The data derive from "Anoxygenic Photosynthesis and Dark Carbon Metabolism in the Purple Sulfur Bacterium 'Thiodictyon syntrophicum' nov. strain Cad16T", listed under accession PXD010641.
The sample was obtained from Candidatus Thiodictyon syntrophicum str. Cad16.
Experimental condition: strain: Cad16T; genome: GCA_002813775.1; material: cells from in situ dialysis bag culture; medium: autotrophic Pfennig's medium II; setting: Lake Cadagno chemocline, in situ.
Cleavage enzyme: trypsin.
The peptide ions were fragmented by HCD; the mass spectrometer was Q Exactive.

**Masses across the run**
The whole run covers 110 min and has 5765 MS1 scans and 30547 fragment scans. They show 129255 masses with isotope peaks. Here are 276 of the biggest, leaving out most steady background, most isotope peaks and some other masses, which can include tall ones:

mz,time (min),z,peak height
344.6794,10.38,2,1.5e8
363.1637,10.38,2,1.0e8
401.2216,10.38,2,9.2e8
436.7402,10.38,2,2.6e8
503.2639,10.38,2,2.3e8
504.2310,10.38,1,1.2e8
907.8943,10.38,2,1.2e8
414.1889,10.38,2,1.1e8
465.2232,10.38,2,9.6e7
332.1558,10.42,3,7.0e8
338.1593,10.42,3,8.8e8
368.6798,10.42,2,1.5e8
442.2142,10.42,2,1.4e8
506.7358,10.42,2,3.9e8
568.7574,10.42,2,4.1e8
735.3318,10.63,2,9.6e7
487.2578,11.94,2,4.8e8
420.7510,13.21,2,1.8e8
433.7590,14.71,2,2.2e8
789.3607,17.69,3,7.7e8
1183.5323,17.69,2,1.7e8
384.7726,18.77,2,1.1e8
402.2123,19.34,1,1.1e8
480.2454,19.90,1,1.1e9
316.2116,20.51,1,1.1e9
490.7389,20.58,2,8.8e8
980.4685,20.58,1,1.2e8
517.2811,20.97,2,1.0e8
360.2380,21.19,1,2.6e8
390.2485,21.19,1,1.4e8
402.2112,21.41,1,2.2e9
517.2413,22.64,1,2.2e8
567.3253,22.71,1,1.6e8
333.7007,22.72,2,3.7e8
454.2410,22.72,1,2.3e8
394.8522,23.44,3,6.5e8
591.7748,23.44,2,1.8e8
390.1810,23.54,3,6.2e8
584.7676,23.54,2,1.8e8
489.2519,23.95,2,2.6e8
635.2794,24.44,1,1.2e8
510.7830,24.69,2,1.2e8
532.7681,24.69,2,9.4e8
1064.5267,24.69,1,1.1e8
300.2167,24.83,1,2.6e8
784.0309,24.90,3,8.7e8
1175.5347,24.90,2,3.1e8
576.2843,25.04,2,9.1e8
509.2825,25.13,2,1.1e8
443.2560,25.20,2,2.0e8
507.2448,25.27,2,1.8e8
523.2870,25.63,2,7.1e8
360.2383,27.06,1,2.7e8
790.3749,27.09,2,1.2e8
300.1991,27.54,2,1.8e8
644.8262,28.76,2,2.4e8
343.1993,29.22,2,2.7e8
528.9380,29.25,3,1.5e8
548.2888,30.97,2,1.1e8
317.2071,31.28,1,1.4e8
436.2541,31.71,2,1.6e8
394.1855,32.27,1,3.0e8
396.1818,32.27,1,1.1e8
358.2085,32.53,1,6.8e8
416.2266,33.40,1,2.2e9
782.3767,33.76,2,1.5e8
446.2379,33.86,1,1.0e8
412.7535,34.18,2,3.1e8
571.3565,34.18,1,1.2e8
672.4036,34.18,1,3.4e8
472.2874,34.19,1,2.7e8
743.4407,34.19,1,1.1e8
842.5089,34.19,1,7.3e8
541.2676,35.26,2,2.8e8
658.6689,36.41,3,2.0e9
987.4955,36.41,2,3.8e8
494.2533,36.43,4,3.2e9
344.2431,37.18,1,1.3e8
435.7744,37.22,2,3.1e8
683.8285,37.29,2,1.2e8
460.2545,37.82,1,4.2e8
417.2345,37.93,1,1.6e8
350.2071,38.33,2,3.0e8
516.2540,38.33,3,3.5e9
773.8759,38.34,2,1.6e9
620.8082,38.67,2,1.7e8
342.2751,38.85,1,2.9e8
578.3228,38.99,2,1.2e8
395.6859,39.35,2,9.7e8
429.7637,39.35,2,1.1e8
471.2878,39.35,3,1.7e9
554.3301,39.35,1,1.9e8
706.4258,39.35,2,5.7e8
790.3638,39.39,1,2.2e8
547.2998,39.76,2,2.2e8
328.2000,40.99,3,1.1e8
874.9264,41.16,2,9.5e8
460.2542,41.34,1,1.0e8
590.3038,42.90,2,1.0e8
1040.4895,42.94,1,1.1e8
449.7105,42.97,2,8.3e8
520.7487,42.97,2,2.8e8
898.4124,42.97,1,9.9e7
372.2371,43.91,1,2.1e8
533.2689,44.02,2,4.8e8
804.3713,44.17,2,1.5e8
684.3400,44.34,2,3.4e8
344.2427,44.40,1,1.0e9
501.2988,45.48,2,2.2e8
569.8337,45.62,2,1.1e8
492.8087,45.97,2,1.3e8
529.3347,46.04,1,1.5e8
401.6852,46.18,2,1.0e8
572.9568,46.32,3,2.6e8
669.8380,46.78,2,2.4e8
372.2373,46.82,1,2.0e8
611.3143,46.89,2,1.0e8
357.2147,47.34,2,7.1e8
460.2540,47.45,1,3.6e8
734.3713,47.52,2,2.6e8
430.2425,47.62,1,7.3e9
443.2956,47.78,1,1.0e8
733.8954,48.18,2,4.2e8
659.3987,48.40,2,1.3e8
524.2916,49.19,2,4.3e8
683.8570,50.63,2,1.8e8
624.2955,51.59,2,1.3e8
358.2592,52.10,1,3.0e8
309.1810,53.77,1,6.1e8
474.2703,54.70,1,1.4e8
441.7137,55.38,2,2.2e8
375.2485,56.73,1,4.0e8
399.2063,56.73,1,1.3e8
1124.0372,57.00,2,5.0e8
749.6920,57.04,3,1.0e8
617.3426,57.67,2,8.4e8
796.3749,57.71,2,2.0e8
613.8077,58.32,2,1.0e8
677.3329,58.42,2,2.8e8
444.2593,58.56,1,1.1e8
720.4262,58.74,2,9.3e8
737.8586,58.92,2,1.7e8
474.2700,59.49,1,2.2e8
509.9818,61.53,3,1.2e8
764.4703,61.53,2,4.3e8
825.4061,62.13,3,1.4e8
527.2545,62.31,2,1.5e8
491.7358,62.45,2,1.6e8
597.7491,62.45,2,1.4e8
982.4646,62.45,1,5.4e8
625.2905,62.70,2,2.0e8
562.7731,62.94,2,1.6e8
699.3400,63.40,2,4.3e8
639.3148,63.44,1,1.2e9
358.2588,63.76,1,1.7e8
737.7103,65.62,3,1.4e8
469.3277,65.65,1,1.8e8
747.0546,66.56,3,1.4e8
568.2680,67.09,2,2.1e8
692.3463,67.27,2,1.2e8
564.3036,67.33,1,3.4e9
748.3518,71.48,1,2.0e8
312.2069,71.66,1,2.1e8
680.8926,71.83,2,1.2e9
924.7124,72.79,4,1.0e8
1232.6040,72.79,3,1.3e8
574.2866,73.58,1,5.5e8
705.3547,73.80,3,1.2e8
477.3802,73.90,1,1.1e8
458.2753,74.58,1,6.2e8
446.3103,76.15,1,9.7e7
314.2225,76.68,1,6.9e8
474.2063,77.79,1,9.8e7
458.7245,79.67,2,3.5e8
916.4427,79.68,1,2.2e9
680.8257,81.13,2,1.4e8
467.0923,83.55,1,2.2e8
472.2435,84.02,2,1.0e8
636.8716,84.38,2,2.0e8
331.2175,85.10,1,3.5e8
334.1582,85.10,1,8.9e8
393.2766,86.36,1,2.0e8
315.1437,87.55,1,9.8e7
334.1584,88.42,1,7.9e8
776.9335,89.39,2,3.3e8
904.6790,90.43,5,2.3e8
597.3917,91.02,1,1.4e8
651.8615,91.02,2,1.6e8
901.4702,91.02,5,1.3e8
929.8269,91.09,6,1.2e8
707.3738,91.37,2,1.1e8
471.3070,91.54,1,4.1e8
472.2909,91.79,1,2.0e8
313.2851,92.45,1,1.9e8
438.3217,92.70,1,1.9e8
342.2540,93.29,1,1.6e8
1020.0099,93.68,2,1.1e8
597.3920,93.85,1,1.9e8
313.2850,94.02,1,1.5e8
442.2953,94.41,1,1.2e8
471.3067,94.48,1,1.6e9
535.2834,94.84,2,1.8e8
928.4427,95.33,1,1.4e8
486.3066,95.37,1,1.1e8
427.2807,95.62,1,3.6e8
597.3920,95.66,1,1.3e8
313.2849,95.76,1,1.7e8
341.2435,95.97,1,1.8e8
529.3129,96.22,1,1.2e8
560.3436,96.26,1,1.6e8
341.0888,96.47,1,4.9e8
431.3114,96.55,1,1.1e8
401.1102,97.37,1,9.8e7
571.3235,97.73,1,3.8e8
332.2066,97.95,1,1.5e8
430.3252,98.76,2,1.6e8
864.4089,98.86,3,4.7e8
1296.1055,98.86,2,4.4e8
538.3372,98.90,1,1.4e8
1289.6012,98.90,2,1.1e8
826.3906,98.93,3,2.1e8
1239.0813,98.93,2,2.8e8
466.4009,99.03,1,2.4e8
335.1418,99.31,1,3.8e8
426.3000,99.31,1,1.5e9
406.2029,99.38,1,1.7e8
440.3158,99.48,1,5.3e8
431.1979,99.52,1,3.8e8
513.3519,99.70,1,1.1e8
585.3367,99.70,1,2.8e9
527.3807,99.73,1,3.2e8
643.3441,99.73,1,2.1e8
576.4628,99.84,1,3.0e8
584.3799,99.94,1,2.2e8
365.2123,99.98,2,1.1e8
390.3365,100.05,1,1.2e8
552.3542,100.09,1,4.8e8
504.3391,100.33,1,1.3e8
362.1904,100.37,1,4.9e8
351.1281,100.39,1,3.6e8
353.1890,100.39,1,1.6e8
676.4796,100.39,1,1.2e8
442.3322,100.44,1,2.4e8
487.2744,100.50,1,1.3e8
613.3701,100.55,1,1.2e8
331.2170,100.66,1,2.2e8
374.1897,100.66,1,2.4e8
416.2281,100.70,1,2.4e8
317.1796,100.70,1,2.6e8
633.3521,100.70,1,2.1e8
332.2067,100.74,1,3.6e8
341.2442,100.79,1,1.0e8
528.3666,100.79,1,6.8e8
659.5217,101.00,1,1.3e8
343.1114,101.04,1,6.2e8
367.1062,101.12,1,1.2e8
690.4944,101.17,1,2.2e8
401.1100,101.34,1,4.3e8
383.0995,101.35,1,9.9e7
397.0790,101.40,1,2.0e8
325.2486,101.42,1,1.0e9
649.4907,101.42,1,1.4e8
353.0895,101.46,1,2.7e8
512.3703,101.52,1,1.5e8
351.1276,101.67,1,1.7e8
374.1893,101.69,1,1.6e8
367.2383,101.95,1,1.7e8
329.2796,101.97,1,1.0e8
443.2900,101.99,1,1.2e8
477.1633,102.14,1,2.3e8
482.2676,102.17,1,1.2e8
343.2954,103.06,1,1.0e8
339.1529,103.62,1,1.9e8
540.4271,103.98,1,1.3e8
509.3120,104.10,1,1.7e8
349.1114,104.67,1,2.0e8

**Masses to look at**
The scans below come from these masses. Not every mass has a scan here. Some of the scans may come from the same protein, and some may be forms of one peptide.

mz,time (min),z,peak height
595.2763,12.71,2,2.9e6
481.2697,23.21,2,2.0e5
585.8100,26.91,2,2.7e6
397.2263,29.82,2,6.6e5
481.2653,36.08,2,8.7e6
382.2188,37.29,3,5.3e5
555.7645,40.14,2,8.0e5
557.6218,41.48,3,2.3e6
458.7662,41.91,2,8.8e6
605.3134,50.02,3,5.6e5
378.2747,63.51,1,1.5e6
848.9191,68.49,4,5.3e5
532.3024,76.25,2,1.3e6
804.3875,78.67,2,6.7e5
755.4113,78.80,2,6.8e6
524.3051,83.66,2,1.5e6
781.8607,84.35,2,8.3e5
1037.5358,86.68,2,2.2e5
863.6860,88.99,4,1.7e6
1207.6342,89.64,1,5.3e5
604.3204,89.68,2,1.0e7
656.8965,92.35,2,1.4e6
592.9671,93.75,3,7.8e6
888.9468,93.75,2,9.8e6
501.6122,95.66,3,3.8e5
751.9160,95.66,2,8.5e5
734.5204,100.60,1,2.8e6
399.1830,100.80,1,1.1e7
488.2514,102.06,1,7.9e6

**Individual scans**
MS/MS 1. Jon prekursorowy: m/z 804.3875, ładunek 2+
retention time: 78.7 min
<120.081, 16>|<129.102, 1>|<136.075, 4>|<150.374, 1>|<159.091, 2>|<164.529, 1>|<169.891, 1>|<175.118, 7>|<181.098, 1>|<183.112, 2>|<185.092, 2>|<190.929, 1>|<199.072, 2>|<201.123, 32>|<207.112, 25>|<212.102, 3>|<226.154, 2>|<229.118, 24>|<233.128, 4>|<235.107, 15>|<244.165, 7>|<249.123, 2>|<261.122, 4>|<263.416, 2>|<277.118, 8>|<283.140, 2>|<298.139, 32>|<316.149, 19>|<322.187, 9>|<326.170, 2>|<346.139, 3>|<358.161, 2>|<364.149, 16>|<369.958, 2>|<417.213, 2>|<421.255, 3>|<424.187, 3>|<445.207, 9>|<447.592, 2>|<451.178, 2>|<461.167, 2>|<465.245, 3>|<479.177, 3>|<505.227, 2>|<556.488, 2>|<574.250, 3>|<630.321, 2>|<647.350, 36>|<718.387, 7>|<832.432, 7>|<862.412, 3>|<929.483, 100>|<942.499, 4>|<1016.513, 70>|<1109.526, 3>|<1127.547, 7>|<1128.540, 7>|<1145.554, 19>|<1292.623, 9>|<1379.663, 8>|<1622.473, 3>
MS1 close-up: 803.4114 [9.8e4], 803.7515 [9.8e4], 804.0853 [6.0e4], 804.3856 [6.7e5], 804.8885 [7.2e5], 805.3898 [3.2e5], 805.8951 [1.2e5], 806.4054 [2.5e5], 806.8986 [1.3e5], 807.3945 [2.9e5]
ID: DLSFESPNAPEVFR
Estimated confidence: firm
Assigned peaks: 929.483 = y8, 1016.513 = y9, 647.350 = y5, 201.123 = a2, 298.139 = b3-H2O, 207.112 = int SF-CO, 229.118 = b2, 1145.554 = y10, 316.149 = b3, 120.081 = immonium F, 364.149 = int SFE, 235.107 = int SF, 1292.623 = y11, 322.187 = y2, 445.207 = b4-H2O, 1379.663 = y12, 277.118 = int FE, 832.432 = y7, 1127.547 = y10-H2O, 175.118 = y1, 718.387 = y6, 346.139 = int SFE-H2O, 421.255 = y3, 465.245 = y8++, 212.102 = int PN, 574.250 = b5-H2O, 630.321 = y5-NH3, 283.140 = int PNA, 326.170 = int PEV, 185.092 = int SP, 249.123 = int FE-CO, 451.178 = int SFES

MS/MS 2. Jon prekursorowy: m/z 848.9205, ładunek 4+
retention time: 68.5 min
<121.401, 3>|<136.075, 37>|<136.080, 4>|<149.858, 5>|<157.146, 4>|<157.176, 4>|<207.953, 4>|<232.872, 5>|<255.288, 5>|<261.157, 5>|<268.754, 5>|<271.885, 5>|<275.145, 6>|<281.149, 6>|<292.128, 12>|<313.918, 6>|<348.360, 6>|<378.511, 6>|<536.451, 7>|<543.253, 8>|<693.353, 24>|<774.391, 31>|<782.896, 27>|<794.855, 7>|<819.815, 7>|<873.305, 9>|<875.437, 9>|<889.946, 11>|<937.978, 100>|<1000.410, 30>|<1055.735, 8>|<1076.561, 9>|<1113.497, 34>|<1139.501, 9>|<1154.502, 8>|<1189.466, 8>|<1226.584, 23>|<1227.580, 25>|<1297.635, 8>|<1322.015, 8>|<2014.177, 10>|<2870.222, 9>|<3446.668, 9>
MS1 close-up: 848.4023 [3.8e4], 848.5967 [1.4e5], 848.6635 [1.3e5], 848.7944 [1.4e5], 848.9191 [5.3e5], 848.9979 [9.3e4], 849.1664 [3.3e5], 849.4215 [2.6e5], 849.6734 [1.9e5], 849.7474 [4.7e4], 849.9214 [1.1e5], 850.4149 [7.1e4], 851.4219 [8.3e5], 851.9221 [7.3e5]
ID: GEAGHYQAEGIIYQPGGVGPLDVHATPQTWSR picked at isotope +1
Estimated confidence: good
Assigned peaks: 937.978 = y18++, 136.075 = immonium Y, 1113.497 = b11, 774.391 = y6, 1000.410 = b10, 782.896 = y14++, 1227.580 = b12 13C, 1226.584 = b12, 292.128 = int YQ, 875.437 = y7, 1297.635 = y11, 275.145 = y4++

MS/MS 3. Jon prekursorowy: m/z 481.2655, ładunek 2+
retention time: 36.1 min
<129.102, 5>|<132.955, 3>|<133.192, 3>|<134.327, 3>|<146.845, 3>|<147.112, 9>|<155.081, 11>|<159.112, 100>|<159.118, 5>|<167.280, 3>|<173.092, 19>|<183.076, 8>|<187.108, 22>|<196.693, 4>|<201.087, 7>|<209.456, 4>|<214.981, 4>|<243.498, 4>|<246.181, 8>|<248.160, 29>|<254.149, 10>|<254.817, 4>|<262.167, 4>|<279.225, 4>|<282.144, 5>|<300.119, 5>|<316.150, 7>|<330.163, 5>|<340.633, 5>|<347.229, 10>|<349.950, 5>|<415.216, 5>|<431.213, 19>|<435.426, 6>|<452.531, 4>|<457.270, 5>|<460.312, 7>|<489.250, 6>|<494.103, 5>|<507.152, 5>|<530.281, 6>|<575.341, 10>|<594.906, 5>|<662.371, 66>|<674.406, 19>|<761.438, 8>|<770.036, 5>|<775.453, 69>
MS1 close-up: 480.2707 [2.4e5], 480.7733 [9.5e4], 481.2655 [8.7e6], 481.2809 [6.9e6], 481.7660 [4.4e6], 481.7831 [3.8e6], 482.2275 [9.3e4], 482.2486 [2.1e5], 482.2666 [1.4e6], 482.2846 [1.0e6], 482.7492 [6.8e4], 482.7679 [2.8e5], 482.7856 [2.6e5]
ID: EAVSDLVTK
Estimated confidence: firm
Assigned peaks: 662.371 = y6, 248.160 = y2, 173.092 = a2, 347.229 = y3, 575.341 = y5, 147.112 = y1, 183.076 = b2-H2O, 761.438 = y7, 316.150 = int SDL, 201.087 = b2, 460.312 = y4, 129.102 = y1-H2O, 415.216 = int VSDL, 282.144 = b3-H2O

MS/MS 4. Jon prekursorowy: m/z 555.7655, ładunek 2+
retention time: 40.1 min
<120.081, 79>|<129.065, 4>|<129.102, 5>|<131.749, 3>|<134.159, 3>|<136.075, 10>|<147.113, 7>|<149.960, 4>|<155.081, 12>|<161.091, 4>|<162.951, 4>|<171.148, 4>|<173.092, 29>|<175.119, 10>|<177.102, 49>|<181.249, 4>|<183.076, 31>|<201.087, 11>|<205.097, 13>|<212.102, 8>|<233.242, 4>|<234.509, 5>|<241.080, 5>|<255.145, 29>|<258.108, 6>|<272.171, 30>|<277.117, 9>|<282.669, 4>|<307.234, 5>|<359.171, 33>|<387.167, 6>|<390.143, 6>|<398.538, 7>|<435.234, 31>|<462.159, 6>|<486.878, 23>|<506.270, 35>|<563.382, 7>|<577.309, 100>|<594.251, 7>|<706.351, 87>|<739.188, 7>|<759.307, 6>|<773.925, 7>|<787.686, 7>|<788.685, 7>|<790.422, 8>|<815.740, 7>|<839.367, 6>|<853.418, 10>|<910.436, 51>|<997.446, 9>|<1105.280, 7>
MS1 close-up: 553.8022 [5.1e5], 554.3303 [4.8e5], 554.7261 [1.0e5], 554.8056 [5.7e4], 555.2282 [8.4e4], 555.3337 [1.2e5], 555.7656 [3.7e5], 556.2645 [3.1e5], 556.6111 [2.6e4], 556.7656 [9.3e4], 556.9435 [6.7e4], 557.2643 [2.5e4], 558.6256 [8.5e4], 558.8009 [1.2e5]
ID: EAGFEAAYPR
Estimated confidence: firm
Assigned peaks: 577.309 = y5, 706.351 = y6, 120.081 = immonium F, 910.436 = y8, 177.102 = int GF-CO, 506.270 = y4, 183.076 = b2-H2O, 435.234 = y3, 272.171 = y2, 255.145 = y2-NH3, 173.092 = a2, 205.097 = int GF, 201.087 = b2, 136.075 = immonium Y, 175.119 = y1, 853.418 = y7, 277.117 = int FE, 387.167 = b4-H2O, 258.108 = b3, 129.065 = int AG

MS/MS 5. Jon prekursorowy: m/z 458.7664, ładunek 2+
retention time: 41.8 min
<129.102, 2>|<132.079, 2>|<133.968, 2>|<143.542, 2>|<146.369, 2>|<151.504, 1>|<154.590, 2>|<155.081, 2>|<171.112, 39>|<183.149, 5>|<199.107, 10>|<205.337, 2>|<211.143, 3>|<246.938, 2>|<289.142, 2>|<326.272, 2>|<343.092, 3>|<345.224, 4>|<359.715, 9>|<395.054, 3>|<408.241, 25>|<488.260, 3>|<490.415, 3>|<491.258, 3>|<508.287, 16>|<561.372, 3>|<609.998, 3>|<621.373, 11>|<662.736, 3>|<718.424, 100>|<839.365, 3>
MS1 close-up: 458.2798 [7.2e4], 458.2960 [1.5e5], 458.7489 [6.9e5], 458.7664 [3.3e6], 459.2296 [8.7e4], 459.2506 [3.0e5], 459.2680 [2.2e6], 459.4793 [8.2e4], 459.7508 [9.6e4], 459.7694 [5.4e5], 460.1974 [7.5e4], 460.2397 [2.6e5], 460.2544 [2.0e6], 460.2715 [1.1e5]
ID: TPPLYGIR
Estimated confidence: firm
Assigned peaks: 718.424 = y6, 171.112 = a2, 408.241 = y7++, 508.287 = y4, 621.373 = y5, 199.107 = b2, 359.715 = y6++, 183.149 = int PL-CO, 345.224 = y3, 491.258 = y4-NH3, 211.143 = int PL

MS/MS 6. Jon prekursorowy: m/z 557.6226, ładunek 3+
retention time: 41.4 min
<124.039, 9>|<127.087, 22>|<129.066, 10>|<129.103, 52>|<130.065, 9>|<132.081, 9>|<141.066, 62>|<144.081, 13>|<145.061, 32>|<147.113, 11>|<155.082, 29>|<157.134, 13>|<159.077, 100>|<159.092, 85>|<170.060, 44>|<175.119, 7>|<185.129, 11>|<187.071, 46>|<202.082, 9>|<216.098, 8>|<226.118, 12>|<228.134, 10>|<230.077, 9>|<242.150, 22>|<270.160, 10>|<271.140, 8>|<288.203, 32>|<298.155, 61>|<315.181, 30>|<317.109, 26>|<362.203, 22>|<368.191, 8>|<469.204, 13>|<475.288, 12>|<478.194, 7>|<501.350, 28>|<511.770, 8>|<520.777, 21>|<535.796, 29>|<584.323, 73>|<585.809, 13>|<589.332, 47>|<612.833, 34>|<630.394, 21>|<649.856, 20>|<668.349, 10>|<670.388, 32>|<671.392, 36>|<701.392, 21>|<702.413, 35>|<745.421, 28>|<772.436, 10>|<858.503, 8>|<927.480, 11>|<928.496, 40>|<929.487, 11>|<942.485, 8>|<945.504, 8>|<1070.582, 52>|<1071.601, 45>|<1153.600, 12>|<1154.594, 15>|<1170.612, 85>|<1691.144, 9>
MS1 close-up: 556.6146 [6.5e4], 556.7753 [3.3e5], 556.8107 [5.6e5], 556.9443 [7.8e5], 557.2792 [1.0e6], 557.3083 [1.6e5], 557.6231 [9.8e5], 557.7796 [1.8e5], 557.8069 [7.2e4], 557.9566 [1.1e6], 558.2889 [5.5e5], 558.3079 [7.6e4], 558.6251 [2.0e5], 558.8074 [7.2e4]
ID: GEWKPQNELNLNTK
Estimated confidence: firm
Assigned peaks: 159.077 = a2, 159.092 = immonium W, 1170.612 = y10, 129.103 = y1-H2O, 589.332 = y5, 187.071 = b2, 702.413 = y6, 362.203 = y3, 649.856 = y11++, 585.809 = y10++, 469.204 = int PQNE, 475.288 = y4, 147.113 = y1, 945.504 = y8

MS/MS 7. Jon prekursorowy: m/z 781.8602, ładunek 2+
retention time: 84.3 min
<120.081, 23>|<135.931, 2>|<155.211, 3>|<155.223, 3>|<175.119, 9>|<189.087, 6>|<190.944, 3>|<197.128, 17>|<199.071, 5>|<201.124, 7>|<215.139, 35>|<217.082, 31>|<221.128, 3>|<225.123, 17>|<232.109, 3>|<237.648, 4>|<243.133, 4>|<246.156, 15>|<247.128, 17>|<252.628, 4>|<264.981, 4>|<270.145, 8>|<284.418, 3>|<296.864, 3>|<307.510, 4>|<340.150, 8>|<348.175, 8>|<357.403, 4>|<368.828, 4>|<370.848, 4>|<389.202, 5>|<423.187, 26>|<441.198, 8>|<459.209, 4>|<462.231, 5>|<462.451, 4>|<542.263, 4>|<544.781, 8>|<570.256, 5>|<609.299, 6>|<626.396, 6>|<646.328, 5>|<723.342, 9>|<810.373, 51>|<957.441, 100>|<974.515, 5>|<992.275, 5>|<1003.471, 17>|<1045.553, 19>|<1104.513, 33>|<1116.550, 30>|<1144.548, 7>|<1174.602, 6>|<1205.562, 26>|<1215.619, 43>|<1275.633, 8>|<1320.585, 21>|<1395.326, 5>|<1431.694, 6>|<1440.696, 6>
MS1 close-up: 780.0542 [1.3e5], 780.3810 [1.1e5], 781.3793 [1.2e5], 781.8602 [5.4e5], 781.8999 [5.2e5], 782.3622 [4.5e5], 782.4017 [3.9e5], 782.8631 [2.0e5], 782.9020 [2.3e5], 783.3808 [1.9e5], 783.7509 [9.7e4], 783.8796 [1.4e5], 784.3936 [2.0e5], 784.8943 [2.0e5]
ID: ELDTFFSNFSEAR
Estimated confidence: firm
Assigned peaks: 957.441 = y8, 810.373 = y7, 215.139 = a2, 1104.513 = y9, 217.082 = int DT, 1205.562 = y10, 120.081 = immonium F, 1320.585 = y11, 225.123 = b2-H2O, 246.156 = y2, 723.342 = y6, 175.119 = y1, 441.198 = b4-H2O, 340.150 = b3-H2O, 189.087 = int DT-CO, 609.299 = y5, 199.071 = int DT-H2O, 462.231 = y4, 459.209 = b4, 243.133 = b2
Likely also present: SSLTEAERELVTDL, 2+, precursor 781.90. Ions: 247.128 = y2, 348.175 = y3, 389.202 = b4, 974.515 = y8, 1003.471 = b9, 1045.553 = y9, 1116.550 = b10, 1174.602 = y10, 1215.619 = b11, 1431.694 = b13

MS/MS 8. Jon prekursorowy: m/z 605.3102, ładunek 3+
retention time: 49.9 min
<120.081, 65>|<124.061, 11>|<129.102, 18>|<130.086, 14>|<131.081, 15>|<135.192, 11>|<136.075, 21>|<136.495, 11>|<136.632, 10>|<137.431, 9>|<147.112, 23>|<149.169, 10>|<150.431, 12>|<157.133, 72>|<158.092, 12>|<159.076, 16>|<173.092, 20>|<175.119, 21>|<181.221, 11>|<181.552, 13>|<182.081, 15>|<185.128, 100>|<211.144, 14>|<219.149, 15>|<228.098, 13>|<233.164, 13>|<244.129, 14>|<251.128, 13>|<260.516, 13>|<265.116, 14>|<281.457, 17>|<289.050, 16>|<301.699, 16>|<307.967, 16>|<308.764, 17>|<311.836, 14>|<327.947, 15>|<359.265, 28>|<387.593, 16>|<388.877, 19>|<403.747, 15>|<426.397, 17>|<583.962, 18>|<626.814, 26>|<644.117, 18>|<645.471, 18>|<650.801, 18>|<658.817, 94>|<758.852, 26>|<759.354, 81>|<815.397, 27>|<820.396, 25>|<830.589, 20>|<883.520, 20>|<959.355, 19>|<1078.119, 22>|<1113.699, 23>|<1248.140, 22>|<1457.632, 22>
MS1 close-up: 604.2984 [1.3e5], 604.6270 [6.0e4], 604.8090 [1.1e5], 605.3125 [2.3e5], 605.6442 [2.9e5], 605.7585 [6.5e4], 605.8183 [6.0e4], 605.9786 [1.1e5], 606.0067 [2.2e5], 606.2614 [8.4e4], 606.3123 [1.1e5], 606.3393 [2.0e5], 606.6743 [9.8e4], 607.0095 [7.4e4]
ID: ALLAEPLEAM[Oxidation]TPDDRR
Estimated confidence: good
Assigned peaks: 185.128 = b2, 658.817 = y11++, 157.133 = a2, 815.397 = y14++, 626.814 = y11-CH4SO++, 758.852 = y13++, 820.396 = b15++, 175.119 = y1, 158.092 = y1-NH3

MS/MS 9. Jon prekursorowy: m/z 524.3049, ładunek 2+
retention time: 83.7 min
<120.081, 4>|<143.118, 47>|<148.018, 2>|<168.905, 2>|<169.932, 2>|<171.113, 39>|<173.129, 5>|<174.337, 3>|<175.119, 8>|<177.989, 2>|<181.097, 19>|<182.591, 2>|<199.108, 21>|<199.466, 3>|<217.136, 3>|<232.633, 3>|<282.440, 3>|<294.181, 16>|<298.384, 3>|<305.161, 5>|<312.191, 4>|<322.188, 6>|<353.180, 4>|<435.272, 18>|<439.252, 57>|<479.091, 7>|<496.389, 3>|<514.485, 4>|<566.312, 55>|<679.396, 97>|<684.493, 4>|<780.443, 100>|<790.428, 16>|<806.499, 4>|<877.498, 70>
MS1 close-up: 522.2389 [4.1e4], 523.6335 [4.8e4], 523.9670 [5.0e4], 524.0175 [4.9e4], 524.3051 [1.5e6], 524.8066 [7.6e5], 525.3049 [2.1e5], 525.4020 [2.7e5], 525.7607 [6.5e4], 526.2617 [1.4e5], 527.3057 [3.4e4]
ID: GIPTLMLFR
Estimated confidence: firm
Assigned peaks: 780.443 = y6, 679.396 = y5, 877.498 = y7, 439.252 = y7++, 566.312 = y4, 143.118 = a2, 171.113 = b2, 199.108 = int PT, 181.097 = int PT-H2O, 435.272 = y3, 294.181 = int IPT-H2O, 175.119 = y1, 322.188 = y2, 305.161 = y2-NH3, 312.191 = int IPT, 120.081 = immonium F

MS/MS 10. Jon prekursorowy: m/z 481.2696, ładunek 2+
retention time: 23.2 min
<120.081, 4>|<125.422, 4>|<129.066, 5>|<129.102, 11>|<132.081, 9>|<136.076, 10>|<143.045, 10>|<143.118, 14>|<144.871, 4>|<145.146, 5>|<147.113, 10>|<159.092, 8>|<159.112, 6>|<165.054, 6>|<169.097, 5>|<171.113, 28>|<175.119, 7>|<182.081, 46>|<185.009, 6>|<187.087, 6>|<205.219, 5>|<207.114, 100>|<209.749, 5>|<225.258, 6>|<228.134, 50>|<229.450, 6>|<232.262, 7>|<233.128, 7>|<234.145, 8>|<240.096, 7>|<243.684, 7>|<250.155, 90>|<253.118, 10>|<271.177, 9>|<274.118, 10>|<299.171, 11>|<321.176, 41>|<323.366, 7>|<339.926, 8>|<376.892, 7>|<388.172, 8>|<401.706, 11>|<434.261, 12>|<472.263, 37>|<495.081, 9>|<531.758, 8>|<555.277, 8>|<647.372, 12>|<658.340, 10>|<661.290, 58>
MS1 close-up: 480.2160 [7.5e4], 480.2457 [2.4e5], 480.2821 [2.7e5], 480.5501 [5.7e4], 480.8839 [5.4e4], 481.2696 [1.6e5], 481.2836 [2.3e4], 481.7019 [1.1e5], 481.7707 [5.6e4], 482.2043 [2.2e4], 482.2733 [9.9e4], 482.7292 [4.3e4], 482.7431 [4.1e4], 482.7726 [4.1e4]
ID: QSVNVLSSK
Estimated confidence: good
Assigned peaks: 321.176 = y3, 472.263 = parent-H2O++, 647.372 = y6, 434.261 = y4, 129.102 = y1-H2O, 147.113 = y1, 234.145 = y2

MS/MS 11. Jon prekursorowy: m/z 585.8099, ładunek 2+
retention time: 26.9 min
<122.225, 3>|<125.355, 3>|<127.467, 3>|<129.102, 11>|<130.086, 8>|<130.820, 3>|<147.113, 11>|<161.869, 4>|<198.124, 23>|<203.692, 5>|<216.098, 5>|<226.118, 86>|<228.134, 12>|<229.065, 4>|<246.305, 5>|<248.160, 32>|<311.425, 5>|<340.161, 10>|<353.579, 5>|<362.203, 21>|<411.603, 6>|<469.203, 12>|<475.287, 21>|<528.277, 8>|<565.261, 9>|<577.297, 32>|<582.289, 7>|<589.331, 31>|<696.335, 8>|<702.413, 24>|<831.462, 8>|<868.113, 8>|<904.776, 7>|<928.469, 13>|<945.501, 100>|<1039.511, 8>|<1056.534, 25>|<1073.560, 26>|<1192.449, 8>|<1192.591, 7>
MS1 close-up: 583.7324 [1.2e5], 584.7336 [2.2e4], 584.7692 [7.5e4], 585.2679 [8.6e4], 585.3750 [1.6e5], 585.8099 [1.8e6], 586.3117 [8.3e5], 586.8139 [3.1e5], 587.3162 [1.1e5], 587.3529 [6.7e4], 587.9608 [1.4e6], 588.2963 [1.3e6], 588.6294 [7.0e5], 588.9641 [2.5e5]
Relative to scan 6, the neutral mass is about 500.24 Da lighter. Shared peaks include scan 6's y1, y3, y4, y5, y6 and y8.
ID: PQNELNLNTK
Estimated confidence: firm
Assigned peaks: 945.501 = y8, 226.118 = b2, 248.160 = y2, 577.297 = parent-NH3++, 589.331 = y5, 1073.560 = y9, 1056.534 = y9-NH3, 702.413 = y6, 198.124 = a2, 362.203 = y3, 475.287 = y4, 928.469 = y8-NH3, 228.134 = int LN, 469.203 = b4, 129.102 = y1-H2O, 147.113 = y1, 340.161 = b3, 565.261 = b5-NH3, 528.277 = y9-H2O++, 696.335 = b6, 130.086 = y1-NH3, 831.462 = y7, 582.289 = b5, 216.098 = int NT

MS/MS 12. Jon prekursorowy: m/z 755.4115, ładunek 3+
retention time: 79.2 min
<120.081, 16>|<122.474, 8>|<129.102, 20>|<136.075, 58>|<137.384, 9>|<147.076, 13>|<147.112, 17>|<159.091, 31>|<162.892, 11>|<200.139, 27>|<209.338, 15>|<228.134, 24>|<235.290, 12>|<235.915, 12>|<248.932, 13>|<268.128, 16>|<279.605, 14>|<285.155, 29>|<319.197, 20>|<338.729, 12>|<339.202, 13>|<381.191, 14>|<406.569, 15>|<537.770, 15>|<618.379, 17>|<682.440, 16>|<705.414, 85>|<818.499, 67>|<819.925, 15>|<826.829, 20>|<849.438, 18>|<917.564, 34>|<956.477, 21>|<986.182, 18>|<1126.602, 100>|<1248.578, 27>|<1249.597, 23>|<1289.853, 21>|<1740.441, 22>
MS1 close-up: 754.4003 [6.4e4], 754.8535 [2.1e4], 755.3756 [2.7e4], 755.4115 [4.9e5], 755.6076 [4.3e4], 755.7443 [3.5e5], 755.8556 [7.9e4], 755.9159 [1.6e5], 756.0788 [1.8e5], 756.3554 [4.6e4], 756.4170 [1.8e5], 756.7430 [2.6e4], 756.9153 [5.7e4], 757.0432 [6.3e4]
ID: VNRLDEQTYEVVLSVTVTAK
Estimated confidence: good
Assigned peaks: 705.414 = y7, 818.499 = y8, 136.075 = immonium Y, 917.564 = y9, 1248.578 = b10, 200.139 = y2-H2O, 956.477 = b8, 319.197 = y3, 129.102 = y1-H2O, 147.112 = y1, 618.379 = y6

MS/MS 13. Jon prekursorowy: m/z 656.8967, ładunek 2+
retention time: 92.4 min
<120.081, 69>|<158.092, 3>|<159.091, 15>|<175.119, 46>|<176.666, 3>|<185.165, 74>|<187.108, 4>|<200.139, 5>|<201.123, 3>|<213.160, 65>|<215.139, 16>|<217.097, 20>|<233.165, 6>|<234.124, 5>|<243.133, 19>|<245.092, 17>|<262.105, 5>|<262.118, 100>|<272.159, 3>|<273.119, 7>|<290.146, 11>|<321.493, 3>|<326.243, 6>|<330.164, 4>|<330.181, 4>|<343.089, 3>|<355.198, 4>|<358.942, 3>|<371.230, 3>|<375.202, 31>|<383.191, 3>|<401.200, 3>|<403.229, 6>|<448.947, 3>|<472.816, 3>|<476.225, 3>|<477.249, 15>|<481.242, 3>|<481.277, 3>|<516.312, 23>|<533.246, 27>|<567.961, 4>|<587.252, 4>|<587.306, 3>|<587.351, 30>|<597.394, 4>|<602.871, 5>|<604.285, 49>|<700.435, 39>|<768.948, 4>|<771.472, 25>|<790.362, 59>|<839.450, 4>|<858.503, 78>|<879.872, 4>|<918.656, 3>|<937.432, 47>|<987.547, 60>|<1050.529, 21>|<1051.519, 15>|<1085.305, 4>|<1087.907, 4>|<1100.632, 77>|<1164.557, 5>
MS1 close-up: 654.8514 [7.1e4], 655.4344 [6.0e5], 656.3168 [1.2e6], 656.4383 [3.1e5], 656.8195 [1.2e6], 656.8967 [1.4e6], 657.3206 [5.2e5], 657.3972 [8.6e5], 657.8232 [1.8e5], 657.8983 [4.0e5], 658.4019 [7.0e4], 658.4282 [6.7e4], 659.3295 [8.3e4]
ID: LVLESALALLDR
Estimated confidence: firm
Assigned peaks: 858.503 = y8, 1100.632 = y10, 185.165 = a2, 213.160 = b2, 987.547 = y9, 175.119 = y1, 700.435 = y6, 587.351 = y5, 771.472 = y7, 516.312 = y4, 243.133 = int LE, 215.139 = int LE-CO, 290.146 = y2, 273.119 = y2-NH3, 326.243 = b3, 403.229 = y3, 330.164 = int LES, 272.159 = int SAL, 158.092 = y1-NH3, 401.200 = int LESA

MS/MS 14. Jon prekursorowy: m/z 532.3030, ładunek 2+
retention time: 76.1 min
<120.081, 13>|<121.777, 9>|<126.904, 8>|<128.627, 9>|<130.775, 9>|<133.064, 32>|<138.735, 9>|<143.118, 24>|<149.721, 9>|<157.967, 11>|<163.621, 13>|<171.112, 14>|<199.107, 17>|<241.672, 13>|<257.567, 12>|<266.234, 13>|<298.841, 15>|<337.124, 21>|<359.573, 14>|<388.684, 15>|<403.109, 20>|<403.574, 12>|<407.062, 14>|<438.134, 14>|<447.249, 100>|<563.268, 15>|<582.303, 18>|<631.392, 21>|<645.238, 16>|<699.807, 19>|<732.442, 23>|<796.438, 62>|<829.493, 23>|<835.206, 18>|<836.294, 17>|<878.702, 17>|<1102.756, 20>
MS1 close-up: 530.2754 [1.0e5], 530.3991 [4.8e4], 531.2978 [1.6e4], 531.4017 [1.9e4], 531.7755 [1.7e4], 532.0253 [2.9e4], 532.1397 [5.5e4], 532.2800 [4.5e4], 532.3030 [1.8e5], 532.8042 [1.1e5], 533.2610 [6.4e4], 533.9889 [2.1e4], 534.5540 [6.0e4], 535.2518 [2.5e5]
Against scan 9, the neutral mass is about 16.00 Da heavier. Recurring here: that scan's b2. Moved by the same mass, divided by the ion's charge: that scan's y4 to 582.303, y6 to 796.438, y7++ to 447.249.
ID: GIPTLM[Oxidation]LFR
Estimated confidence: good
Assigned peaks: 447.249 = y7++, 796.438 = y6, 143.118 = a2, 829.493 = y7-CH4SO, 732.442 = y6-CH4SO, 631.392 = y5-CH4SO, 582.303 = y4, 171.112 = b2, 120.081 = immonium F

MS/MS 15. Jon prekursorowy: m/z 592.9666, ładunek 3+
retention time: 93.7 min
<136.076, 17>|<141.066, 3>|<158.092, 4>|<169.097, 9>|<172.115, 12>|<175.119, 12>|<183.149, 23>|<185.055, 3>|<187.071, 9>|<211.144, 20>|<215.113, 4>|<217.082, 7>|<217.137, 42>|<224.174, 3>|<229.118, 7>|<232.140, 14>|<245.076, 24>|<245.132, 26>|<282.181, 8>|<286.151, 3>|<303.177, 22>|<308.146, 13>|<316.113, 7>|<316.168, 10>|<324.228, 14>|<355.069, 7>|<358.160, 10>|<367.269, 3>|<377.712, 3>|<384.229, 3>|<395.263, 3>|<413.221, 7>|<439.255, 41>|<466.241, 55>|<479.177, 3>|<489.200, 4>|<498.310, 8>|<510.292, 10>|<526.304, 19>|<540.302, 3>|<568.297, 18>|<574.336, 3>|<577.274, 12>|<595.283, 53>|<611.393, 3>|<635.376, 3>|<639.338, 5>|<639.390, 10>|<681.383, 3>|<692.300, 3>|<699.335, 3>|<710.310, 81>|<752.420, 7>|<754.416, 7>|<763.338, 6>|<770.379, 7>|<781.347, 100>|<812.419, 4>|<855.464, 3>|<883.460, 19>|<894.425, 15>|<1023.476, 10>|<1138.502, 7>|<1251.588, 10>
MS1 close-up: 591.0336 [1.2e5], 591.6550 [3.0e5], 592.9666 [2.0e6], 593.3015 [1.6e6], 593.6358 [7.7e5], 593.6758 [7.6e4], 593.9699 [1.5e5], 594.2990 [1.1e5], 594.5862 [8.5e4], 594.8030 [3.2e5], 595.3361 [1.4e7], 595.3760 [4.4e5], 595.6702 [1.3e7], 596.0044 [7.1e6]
ID: MIAPILDEIADEYAGR
Estimated confidence: firm
Assigned peaks: 781.347 = y7, 710.310 = y6, 466.241 = y4, 595.283 = y5, 217.137 = a2, 439.255 = int PILD, 245.132 = b2, 245.076 = int DE, 183.149 = int PI-CO, 303.177 = y3, 211.144 = int PI, 526.304 = b5, 883.460 = b8, 568.297 = int PILDE, 136.076 = immonium Y, 894.425 = y8, 324.228 = int PIL, 232.140 = y2, 577.274 = y5-H2O, 175.119 = y1, 1023.476 = y9, 639.390 = b6, 358.160 = int LDE, 316.168 = b3, 1251.588 = y11, 187.071 = int AD, 169.097 = int AP, 282.181 = int IAP, 498.310 = a5, 754.416 = b7, 316.113 = int ADE, 229.118 = int LD, 413.221 = b4, 1138.502 = y10, 217.082 = int DE-CO, 763.338 = y7-H2O, 158.092 = y1-NH3, 215.113 = y2-NH3, 681.383 = int PILDEI, 855.464 = a8, 286.151 = y3-NH3, 611.393 = a6, 395.263 = int IAPI, 479.177 = int ADEY, 692.300 = y6-H2O

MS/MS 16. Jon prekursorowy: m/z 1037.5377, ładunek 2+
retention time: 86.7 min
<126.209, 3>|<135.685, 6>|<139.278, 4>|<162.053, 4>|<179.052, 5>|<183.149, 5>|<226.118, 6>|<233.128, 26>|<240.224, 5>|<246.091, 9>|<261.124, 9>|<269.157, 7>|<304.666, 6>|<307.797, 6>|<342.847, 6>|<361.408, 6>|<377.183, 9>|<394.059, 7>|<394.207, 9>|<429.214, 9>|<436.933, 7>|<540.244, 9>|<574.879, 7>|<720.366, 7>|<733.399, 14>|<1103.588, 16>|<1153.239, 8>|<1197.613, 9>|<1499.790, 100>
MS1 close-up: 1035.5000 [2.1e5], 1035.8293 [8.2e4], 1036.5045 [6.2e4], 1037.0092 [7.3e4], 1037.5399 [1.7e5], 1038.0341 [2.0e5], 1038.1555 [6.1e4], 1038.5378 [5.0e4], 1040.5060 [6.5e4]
ID: GAPYSVPLADGEALPFSQVR
Estimated confidence: tentative
Assigned peaks: 1499.790 = y14, 233.128 = int PY-CO, 1103.588 = y10, 733.399 = y6, 261.124 = int PY, 226.118 = b3

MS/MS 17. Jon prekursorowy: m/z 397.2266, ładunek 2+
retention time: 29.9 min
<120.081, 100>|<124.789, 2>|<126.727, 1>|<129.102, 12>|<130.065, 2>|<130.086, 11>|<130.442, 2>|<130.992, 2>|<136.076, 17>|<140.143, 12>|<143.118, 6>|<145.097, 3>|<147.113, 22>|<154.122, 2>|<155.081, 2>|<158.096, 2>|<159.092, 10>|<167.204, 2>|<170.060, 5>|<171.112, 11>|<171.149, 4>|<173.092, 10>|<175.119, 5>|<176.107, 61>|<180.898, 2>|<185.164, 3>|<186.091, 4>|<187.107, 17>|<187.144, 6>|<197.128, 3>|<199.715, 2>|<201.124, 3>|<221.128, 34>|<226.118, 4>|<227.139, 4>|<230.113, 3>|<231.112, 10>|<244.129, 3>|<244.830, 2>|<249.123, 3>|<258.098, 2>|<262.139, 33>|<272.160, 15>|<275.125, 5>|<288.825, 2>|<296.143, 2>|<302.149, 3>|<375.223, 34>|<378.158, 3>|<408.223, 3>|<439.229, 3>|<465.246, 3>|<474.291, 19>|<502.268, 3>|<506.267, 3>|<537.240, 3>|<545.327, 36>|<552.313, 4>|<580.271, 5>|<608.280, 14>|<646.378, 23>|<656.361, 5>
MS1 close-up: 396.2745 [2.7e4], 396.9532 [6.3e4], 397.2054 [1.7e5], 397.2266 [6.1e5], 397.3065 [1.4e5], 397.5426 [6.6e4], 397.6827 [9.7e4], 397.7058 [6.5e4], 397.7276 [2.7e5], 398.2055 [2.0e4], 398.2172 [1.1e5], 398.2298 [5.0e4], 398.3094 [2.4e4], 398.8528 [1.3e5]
ID: FTAVIDK
Estimated confidence: firm
Assigned peaks: 120.081 = immonium F, 545.327 = y5, 221.128 = a2, 375.223 = y3, 262.139 = y2, 646.378 = y6, 147.113 = y1, 474.291 = y4, 272.160 = int TAV, 129.102 = y1-H2O, 130.086 = y1-NH3, 171.112 = int AV, 173.092 = int TA, 231.112 = b2-H2O, 143.118 = int AV-CO, 145.097 = int TA-CO, 249.123 = b2, 302.149 = b3-H2O, 244.129 = y2-H2O, 155.081 = int TA-H2O

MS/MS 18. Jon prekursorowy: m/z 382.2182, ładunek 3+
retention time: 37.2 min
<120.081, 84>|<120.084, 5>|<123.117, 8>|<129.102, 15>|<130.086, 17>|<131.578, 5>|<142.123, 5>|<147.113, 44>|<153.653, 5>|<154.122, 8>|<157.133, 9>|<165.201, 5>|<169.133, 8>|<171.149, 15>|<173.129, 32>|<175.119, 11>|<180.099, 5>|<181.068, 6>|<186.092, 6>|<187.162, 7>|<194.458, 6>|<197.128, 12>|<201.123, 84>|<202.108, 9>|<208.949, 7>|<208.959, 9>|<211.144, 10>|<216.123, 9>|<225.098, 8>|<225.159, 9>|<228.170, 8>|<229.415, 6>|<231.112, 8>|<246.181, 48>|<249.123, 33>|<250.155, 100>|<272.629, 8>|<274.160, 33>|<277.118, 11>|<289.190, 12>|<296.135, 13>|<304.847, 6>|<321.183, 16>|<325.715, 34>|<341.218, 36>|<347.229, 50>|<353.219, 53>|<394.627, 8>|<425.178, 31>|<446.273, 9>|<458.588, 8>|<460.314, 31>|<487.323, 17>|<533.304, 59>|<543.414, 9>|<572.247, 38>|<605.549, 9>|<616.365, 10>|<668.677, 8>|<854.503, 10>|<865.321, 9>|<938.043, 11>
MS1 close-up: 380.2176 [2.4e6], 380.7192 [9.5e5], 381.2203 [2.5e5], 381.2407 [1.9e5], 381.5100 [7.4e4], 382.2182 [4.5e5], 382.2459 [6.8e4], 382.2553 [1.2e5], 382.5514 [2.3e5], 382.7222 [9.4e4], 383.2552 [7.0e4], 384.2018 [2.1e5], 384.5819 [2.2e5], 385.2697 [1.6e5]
ID: ASHEFIITVK
Estimated confidence: firm
Assigned peaks: 120.081 = immonium F, 347.229 = y3, 246.181 = y2, 147.113 = y1, 572.247 = b5, 460.314 = y4, 425.178 = b4, 130.086 = y1-NH3, 129.102 = y1-H2O, 296.135 = b3, 228.170 = y2-H2O

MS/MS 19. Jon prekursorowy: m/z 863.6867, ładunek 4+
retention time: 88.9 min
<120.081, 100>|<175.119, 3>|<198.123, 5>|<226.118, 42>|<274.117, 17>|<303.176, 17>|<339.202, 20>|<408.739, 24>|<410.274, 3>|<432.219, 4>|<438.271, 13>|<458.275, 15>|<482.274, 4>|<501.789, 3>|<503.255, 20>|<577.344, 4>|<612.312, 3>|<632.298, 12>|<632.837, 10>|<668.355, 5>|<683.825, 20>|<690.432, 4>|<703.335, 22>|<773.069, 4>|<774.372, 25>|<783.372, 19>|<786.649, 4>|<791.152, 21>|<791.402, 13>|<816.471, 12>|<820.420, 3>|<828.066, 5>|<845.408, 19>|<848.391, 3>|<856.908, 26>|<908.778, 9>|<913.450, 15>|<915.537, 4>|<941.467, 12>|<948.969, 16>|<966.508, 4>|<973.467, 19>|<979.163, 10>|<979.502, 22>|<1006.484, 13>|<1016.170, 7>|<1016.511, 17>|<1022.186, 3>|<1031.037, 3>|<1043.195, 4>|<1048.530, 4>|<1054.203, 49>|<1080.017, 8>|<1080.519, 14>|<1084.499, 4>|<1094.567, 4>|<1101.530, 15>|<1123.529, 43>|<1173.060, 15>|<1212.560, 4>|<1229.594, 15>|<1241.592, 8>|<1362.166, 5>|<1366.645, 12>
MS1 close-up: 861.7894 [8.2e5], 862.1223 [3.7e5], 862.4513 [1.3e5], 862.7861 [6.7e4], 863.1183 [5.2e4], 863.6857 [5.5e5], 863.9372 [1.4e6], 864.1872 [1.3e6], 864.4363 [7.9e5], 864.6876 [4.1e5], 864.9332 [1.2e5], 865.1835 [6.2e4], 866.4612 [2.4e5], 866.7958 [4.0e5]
ID: GSFPQLVLQHVSFDALFAQHQQQAAAEAEGAR
Estimated confidence: firm
Assigned peaks: 120.081 = immonium F, 1054.203 = y29+++, 1123.529 = y21++, 226.118 = int PQ, 856.908 = y16++, 774.372 = y8, 979.502 = b18++, 703.335 = y7, 503.255 = y5, 339.202 = int PQL, 683.825 = y13++, 845.408 = y9, 783.372 = y15++, 973.467 = y10, 303.176 = y3, 274.117 = b3-H2O, 948.969 = y18++, 1229.594 = y12, 1101.530 = y11, 1173.060 = y22++, 913.450 = y17++, 1080.519 = y20++ 13C, 1006.484 = y19++, 438.271 = int PQLV, 632.298 = y6, 941.467 = y26+++, 1366.645 = y13, 979.163 = y27+++, 1241.592 = y23++, 1080.017 = y20++, 198.123 = int PQ-CO, 828.066 = y23+++, 1362.166 = y25++, 1084.499 = y11-NH3, 1212.560 = y12-NH3, 432.219 = y4, 848.391 = y16-NH3++, 612.312 = b6-H2O, 175.119 = y1

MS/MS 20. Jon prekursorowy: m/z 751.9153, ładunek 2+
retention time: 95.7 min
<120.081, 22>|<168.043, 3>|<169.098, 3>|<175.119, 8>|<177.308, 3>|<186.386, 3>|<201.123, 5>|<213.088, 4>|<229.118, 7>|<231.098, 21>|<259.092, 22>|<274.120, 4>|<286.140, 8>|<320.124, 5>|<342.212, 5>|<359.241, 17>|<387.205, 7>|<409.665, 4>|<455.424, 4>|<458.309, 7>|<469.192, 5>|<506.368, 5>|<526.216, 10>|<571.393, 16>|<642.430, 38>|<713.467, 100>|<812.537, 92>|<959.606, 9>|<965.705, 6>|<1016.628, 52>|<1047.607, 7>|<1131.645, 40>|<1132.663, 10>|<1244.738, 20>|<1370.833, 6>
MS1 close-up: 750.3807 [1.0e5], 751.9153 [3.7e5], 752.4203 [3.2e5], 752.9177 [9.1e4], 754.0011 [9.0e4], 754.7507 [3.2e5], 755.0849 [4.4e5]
ID: EELDGFVAALVAIR
Estimated confidence: firm
Assigned peaks: 713.467 = y7, 812.537 = y8, 1016.628 = y10, 1131.645 = y11, 642.430 = y6, 259.092 = b2, 120.081 = immonium F, 231.098 = a2, 1244.738 = y12, 359.241 = y3, 571.393 = y5, 526.216 = b5-H2O, 959.606 = y9, 175.119 = y1, 286.140 = int LDG, 458.309 = y4, 229.118 = int LD, 320.124 = int DGF, 469.192 = b4-H2O, 342.212 = y3-NH3, 201.123 = int LD-CO

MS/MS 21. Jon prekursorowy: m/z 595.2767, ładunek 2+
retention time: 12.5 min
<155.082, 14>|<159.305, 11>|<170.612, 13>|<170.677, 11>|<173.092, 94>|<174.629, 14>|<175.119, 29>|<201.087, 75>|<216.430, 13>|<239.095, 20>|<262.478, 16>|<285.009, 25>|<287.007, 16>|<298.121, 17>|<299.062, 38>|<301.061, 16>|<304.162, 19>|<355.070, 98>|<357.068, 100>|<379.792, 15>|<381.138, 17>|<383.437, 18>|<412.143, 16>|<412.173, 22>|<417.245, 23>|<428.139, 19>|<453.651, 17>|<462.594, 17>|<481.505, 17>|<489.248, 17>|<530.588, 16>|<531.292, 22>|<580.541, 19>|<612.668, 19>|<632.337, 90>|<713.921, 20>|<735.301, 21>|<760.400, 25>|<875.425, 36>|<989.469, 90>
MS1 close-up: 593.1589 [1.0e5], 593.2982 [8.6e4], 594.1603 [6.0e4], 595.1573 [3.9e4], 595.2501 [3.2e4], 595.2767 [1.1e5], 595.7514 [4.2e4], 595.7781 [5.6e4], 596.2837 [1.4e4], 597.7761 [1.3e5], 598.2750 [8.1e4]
ID: AENDQTNLER
Estimated confidence: firm
Assigned peaks: 173.092 = a2, 989.469 = y8, 632.337 = y5, 201.087 = b2, 875.425 = y7, 175.119 = y1, 760.400 = y6, 417.245 = y3, 531.292 = y4, 304.162 = y2, 412.143 = b4-H2O

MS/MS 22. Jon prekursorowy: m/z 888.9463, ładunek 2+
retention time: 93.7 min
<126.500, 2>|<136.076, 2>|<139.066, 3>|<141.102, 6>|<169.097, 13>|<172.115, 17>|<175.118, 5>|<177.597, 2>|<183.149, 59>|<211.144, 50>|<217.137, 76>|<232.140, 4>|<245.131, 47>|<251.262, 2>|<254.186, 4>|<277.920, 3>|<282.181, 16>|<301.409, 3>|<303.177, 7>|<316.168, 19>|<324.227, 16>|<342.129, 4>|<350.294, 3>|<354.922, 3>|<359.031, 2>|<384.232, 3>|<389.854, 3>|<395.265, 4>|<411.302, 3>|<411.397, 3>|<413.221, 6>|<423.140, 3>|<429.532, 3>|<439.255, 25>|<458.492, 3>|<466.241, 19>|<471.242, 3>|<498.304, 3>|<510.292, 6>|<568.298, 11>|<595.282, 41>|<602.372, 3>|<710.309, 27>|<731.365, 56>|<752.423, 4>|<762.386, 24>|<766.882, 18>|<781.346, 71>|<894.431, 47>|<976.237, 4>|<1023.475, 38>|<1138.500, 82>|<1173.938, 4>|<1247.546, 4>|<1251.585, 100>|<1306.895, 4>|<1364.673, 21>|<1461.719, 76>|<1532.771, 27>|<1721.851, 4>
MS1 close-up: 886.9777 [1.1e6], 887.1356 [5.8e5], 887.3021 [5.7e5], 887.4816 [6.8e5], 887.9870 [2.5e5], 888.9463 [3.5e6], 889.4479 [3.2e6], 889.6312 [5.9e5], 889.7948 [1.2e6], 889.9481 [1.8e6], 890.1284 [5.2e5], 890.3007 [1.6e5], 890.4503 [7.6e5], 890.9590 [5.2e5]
The same neutral mass as scan 15, at another charge and at about the same time. Recurring here: scan 15's y4, y5, y6, y7, y8, y9, y10 and y11.
ID: MIAPILDEIADEYAGR
Estimated confidence: firm
Assigned peaks: 1251.585 = y11, 1138.500 = y10, 217.137 = a2, 1461.719 = y13, 781.346 = y7, 183.149 = int PI-CO, 731.365 = y13++, 211.144 = int PI, 894.431 = y8, 245.131 = b2, 595.282 = y5, 1023.475 = y9, 710.309 = y6, 439.255 = int PILD, 1364.673 = y12, 316.168 = b3, 466.241 = y4, 766.882 = y14++, 282.181 = int IAP, 324.227 = int PIL, 169.097 = int AP, 568.298 = int PILDE, 303.177 = y3, 141.102 = int AP-CO, 413.221 = b4, 175.118 = y1, 232.140 = y2, 395.265 = int IAPI, 471.242 = int ILDE, 136.076 = immonium Y

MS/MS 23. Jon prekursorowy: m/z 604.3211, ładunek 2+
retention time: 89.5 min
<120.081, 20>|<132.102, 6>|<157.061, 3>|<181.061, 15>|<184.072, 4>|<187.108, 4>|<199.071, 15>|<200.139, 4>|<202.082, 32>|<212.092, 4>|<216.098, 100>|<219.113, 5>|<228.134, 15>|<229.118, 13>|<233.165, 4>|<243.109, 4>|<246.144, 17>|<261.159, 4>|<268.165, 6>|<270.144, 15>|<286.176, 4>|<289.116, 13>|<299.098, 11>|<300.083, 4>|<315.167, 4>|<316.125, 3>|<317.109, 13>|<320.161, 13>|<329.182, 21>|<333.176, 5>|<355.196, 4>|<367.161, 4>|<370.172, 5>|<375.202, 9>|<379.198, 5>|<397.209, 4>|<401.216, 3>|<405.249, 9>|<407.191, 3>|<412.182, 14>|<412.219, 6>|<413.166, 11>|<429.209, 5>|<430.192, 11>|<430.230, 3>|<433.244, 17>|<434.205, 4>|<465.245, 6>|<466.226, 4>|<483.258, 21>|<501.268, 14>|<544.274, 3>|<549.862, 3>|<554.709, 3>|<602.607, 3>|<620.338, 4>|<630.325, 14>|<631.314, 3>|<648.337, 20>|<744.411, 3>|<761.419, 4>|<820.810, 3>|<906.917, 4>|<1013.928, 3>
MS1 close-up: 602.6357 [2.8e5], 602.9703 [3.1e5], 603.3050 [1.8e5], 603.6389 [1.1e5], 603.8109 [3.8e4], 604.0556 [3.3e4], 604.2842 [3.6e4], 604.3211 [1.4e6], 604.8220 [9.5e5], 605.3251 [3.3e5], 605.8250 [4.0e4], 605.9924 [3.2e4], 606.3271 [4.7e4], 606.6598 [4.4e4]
ID: SQLTAFINSNL
Estimated confidence: firm
Assigned peaks: 216.098 = b2, 202.082 = int NS, 483.258 = b5-H2O, 329.182 = b3, 648.337 = b6, 120.081 = immonium F, 246.144 = y2, 433.244 = int LTAF, 199.071 = b2-NH3, 228.134 = y2-H2O, 630.325 = b6-H2O, 501.268 = b5, 229.118 = y2-NH3, 320.161 = int TAF, 430.192 = y4-NH3, 375.202 = int FIN, 132.102 = y1, 268.165 = int LTA-H2O, 412.219 = b4-H2O, 429.209 = y4-H2O, 219.113 = int AF, 333.176 = y3, 286.176 = int LTA, 184.072 = int NS-H2O, 761.419 = b7, 620.338 = a6, 261.159 = int FI, 233.165 = int FI-CO, 315.167 = y3-H2O, 430.230 = b4, 631.314 = b6-NH3, 316.125 = int NSN

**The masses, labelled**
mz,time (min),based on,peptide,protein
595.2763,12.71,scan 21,AENDQTNLER,secB
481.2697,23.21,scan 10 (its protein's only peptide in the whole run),QSVNVLSSK,DUF262 domain-containing protein (A0A2K8UH17) (rests on one peptide)
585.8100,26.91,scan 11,PQNELNLNTK,secB
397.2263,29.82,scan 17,FTAVIDK,Uncharacterized protein (A0A2K8U2S3)
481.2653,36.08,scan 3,EAVSDLVTK,secB
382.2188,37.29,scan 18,ASHEFIITVK,gcvPB
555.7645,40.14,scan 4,EAGFEAAYPR,gcvPB
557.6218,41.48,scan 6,GEWKPQNELNLNTK,secB
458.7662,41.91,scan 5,TPPLYGIR,Thioredoxin (A0A2K8U876)
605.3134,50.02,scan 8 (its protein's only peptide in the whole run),ALLAEPLEAM[Oxidation]TPDDRR,Protein-tyrosine-phosphatase (A0A2K8U8U0) (rests on one peptide)
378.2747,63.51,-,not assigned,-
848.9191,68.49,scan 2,GEAGHYQAEGIIYQPGGVGPLDVHATPQTWSR picked at isotope +1,Uncharacterized protein (A0A2K8U2S3)
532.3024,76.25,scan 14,GIPTLM[Oxidation]LFR,Thioredoxin (A0A2K8U876)
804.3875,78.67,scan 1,DLSFESPNAPEVFR,secB
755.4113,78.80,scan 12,VNRLDEQTYEVVLSVTVTAK,secB
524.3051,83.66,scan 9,GIPTLMLFR,Thioredoxin (A0A2K8U876)
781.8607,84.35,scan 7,ELDTFFSNFSEAR,Uncharacterized protein (A0A2K8U2S3)
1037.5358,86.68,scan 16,GAPYSVPLADGEALPFSQVR (uncertain),"Uncharacterized protein (A0A2K8U2S3), if the peptide is right"
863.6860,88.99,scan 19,GSFPQLVLQHVSFDALFAQHQQQAAAEAEGAR,secB
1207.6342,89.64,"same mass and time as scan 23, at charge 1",SQLTAFINSNL,Thioredoxin (A0A2K8U876)
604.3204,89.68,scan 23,SQLTAFINSNL,Thioredoxin (A0A2K8U876)
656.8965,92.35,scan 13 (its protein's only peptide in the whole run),LVLESALALLDR,ImpA N-terminal domain-containing protein (A0A2K8UJB7) (rests on one peptide)
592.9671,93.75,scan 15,MIAPILDEIADEYAGR,Thioredoxin (A0A2K8U876)
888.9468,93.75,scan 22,MIAPILDEIADEYAGR,Thioredoxin (A0A2K8U876)
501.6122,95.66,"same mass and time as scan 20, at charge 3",EELDGFVAALVAIR,gcvPB
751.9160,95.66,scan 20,EELDGFVAALVAIR,gcvPB
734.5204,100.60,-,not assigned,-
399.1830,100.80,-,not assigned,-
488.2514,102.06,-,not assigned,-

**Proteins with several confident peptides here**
- Scans 1, 3, 6, 11, 12, 19 and 21: 7 peptides of Protein-export protein SecB (secB, A0A2K8U282, Candidatus Thiodictyon). These scans cover residues 2-11, 22-69 and 114-154 of its 156 residues.
- Scans 2, 7 and 17: 3 peptides of Uncharacterized protein (THSYN_02180, A0A2K8U2S3, Candidatus Thiodictyon). These scans cover residues 36-48, 136-167 and 178-184 of its 206 residues. Scan 16 may belong here too.
- Scans 4, 18 and 20: 3 peptides of Probable glycine dehydrogenase (decarboxylating) subunit 2 (gcvPB, A0A2K8UE46, Candidatus Thiodictyon). These scans cover residues 362-371, 374-383 and 431-444 of its 486 residues.
- Scans 5, 9, 14, 15, 22 and 23: 4 peptides of Thioredoxin (THSYN_13120, A0A2K8U876, Candidatus Thiodictyon). These scans cover residues 38-53, 67-83 and 98-108 of its 108 residues.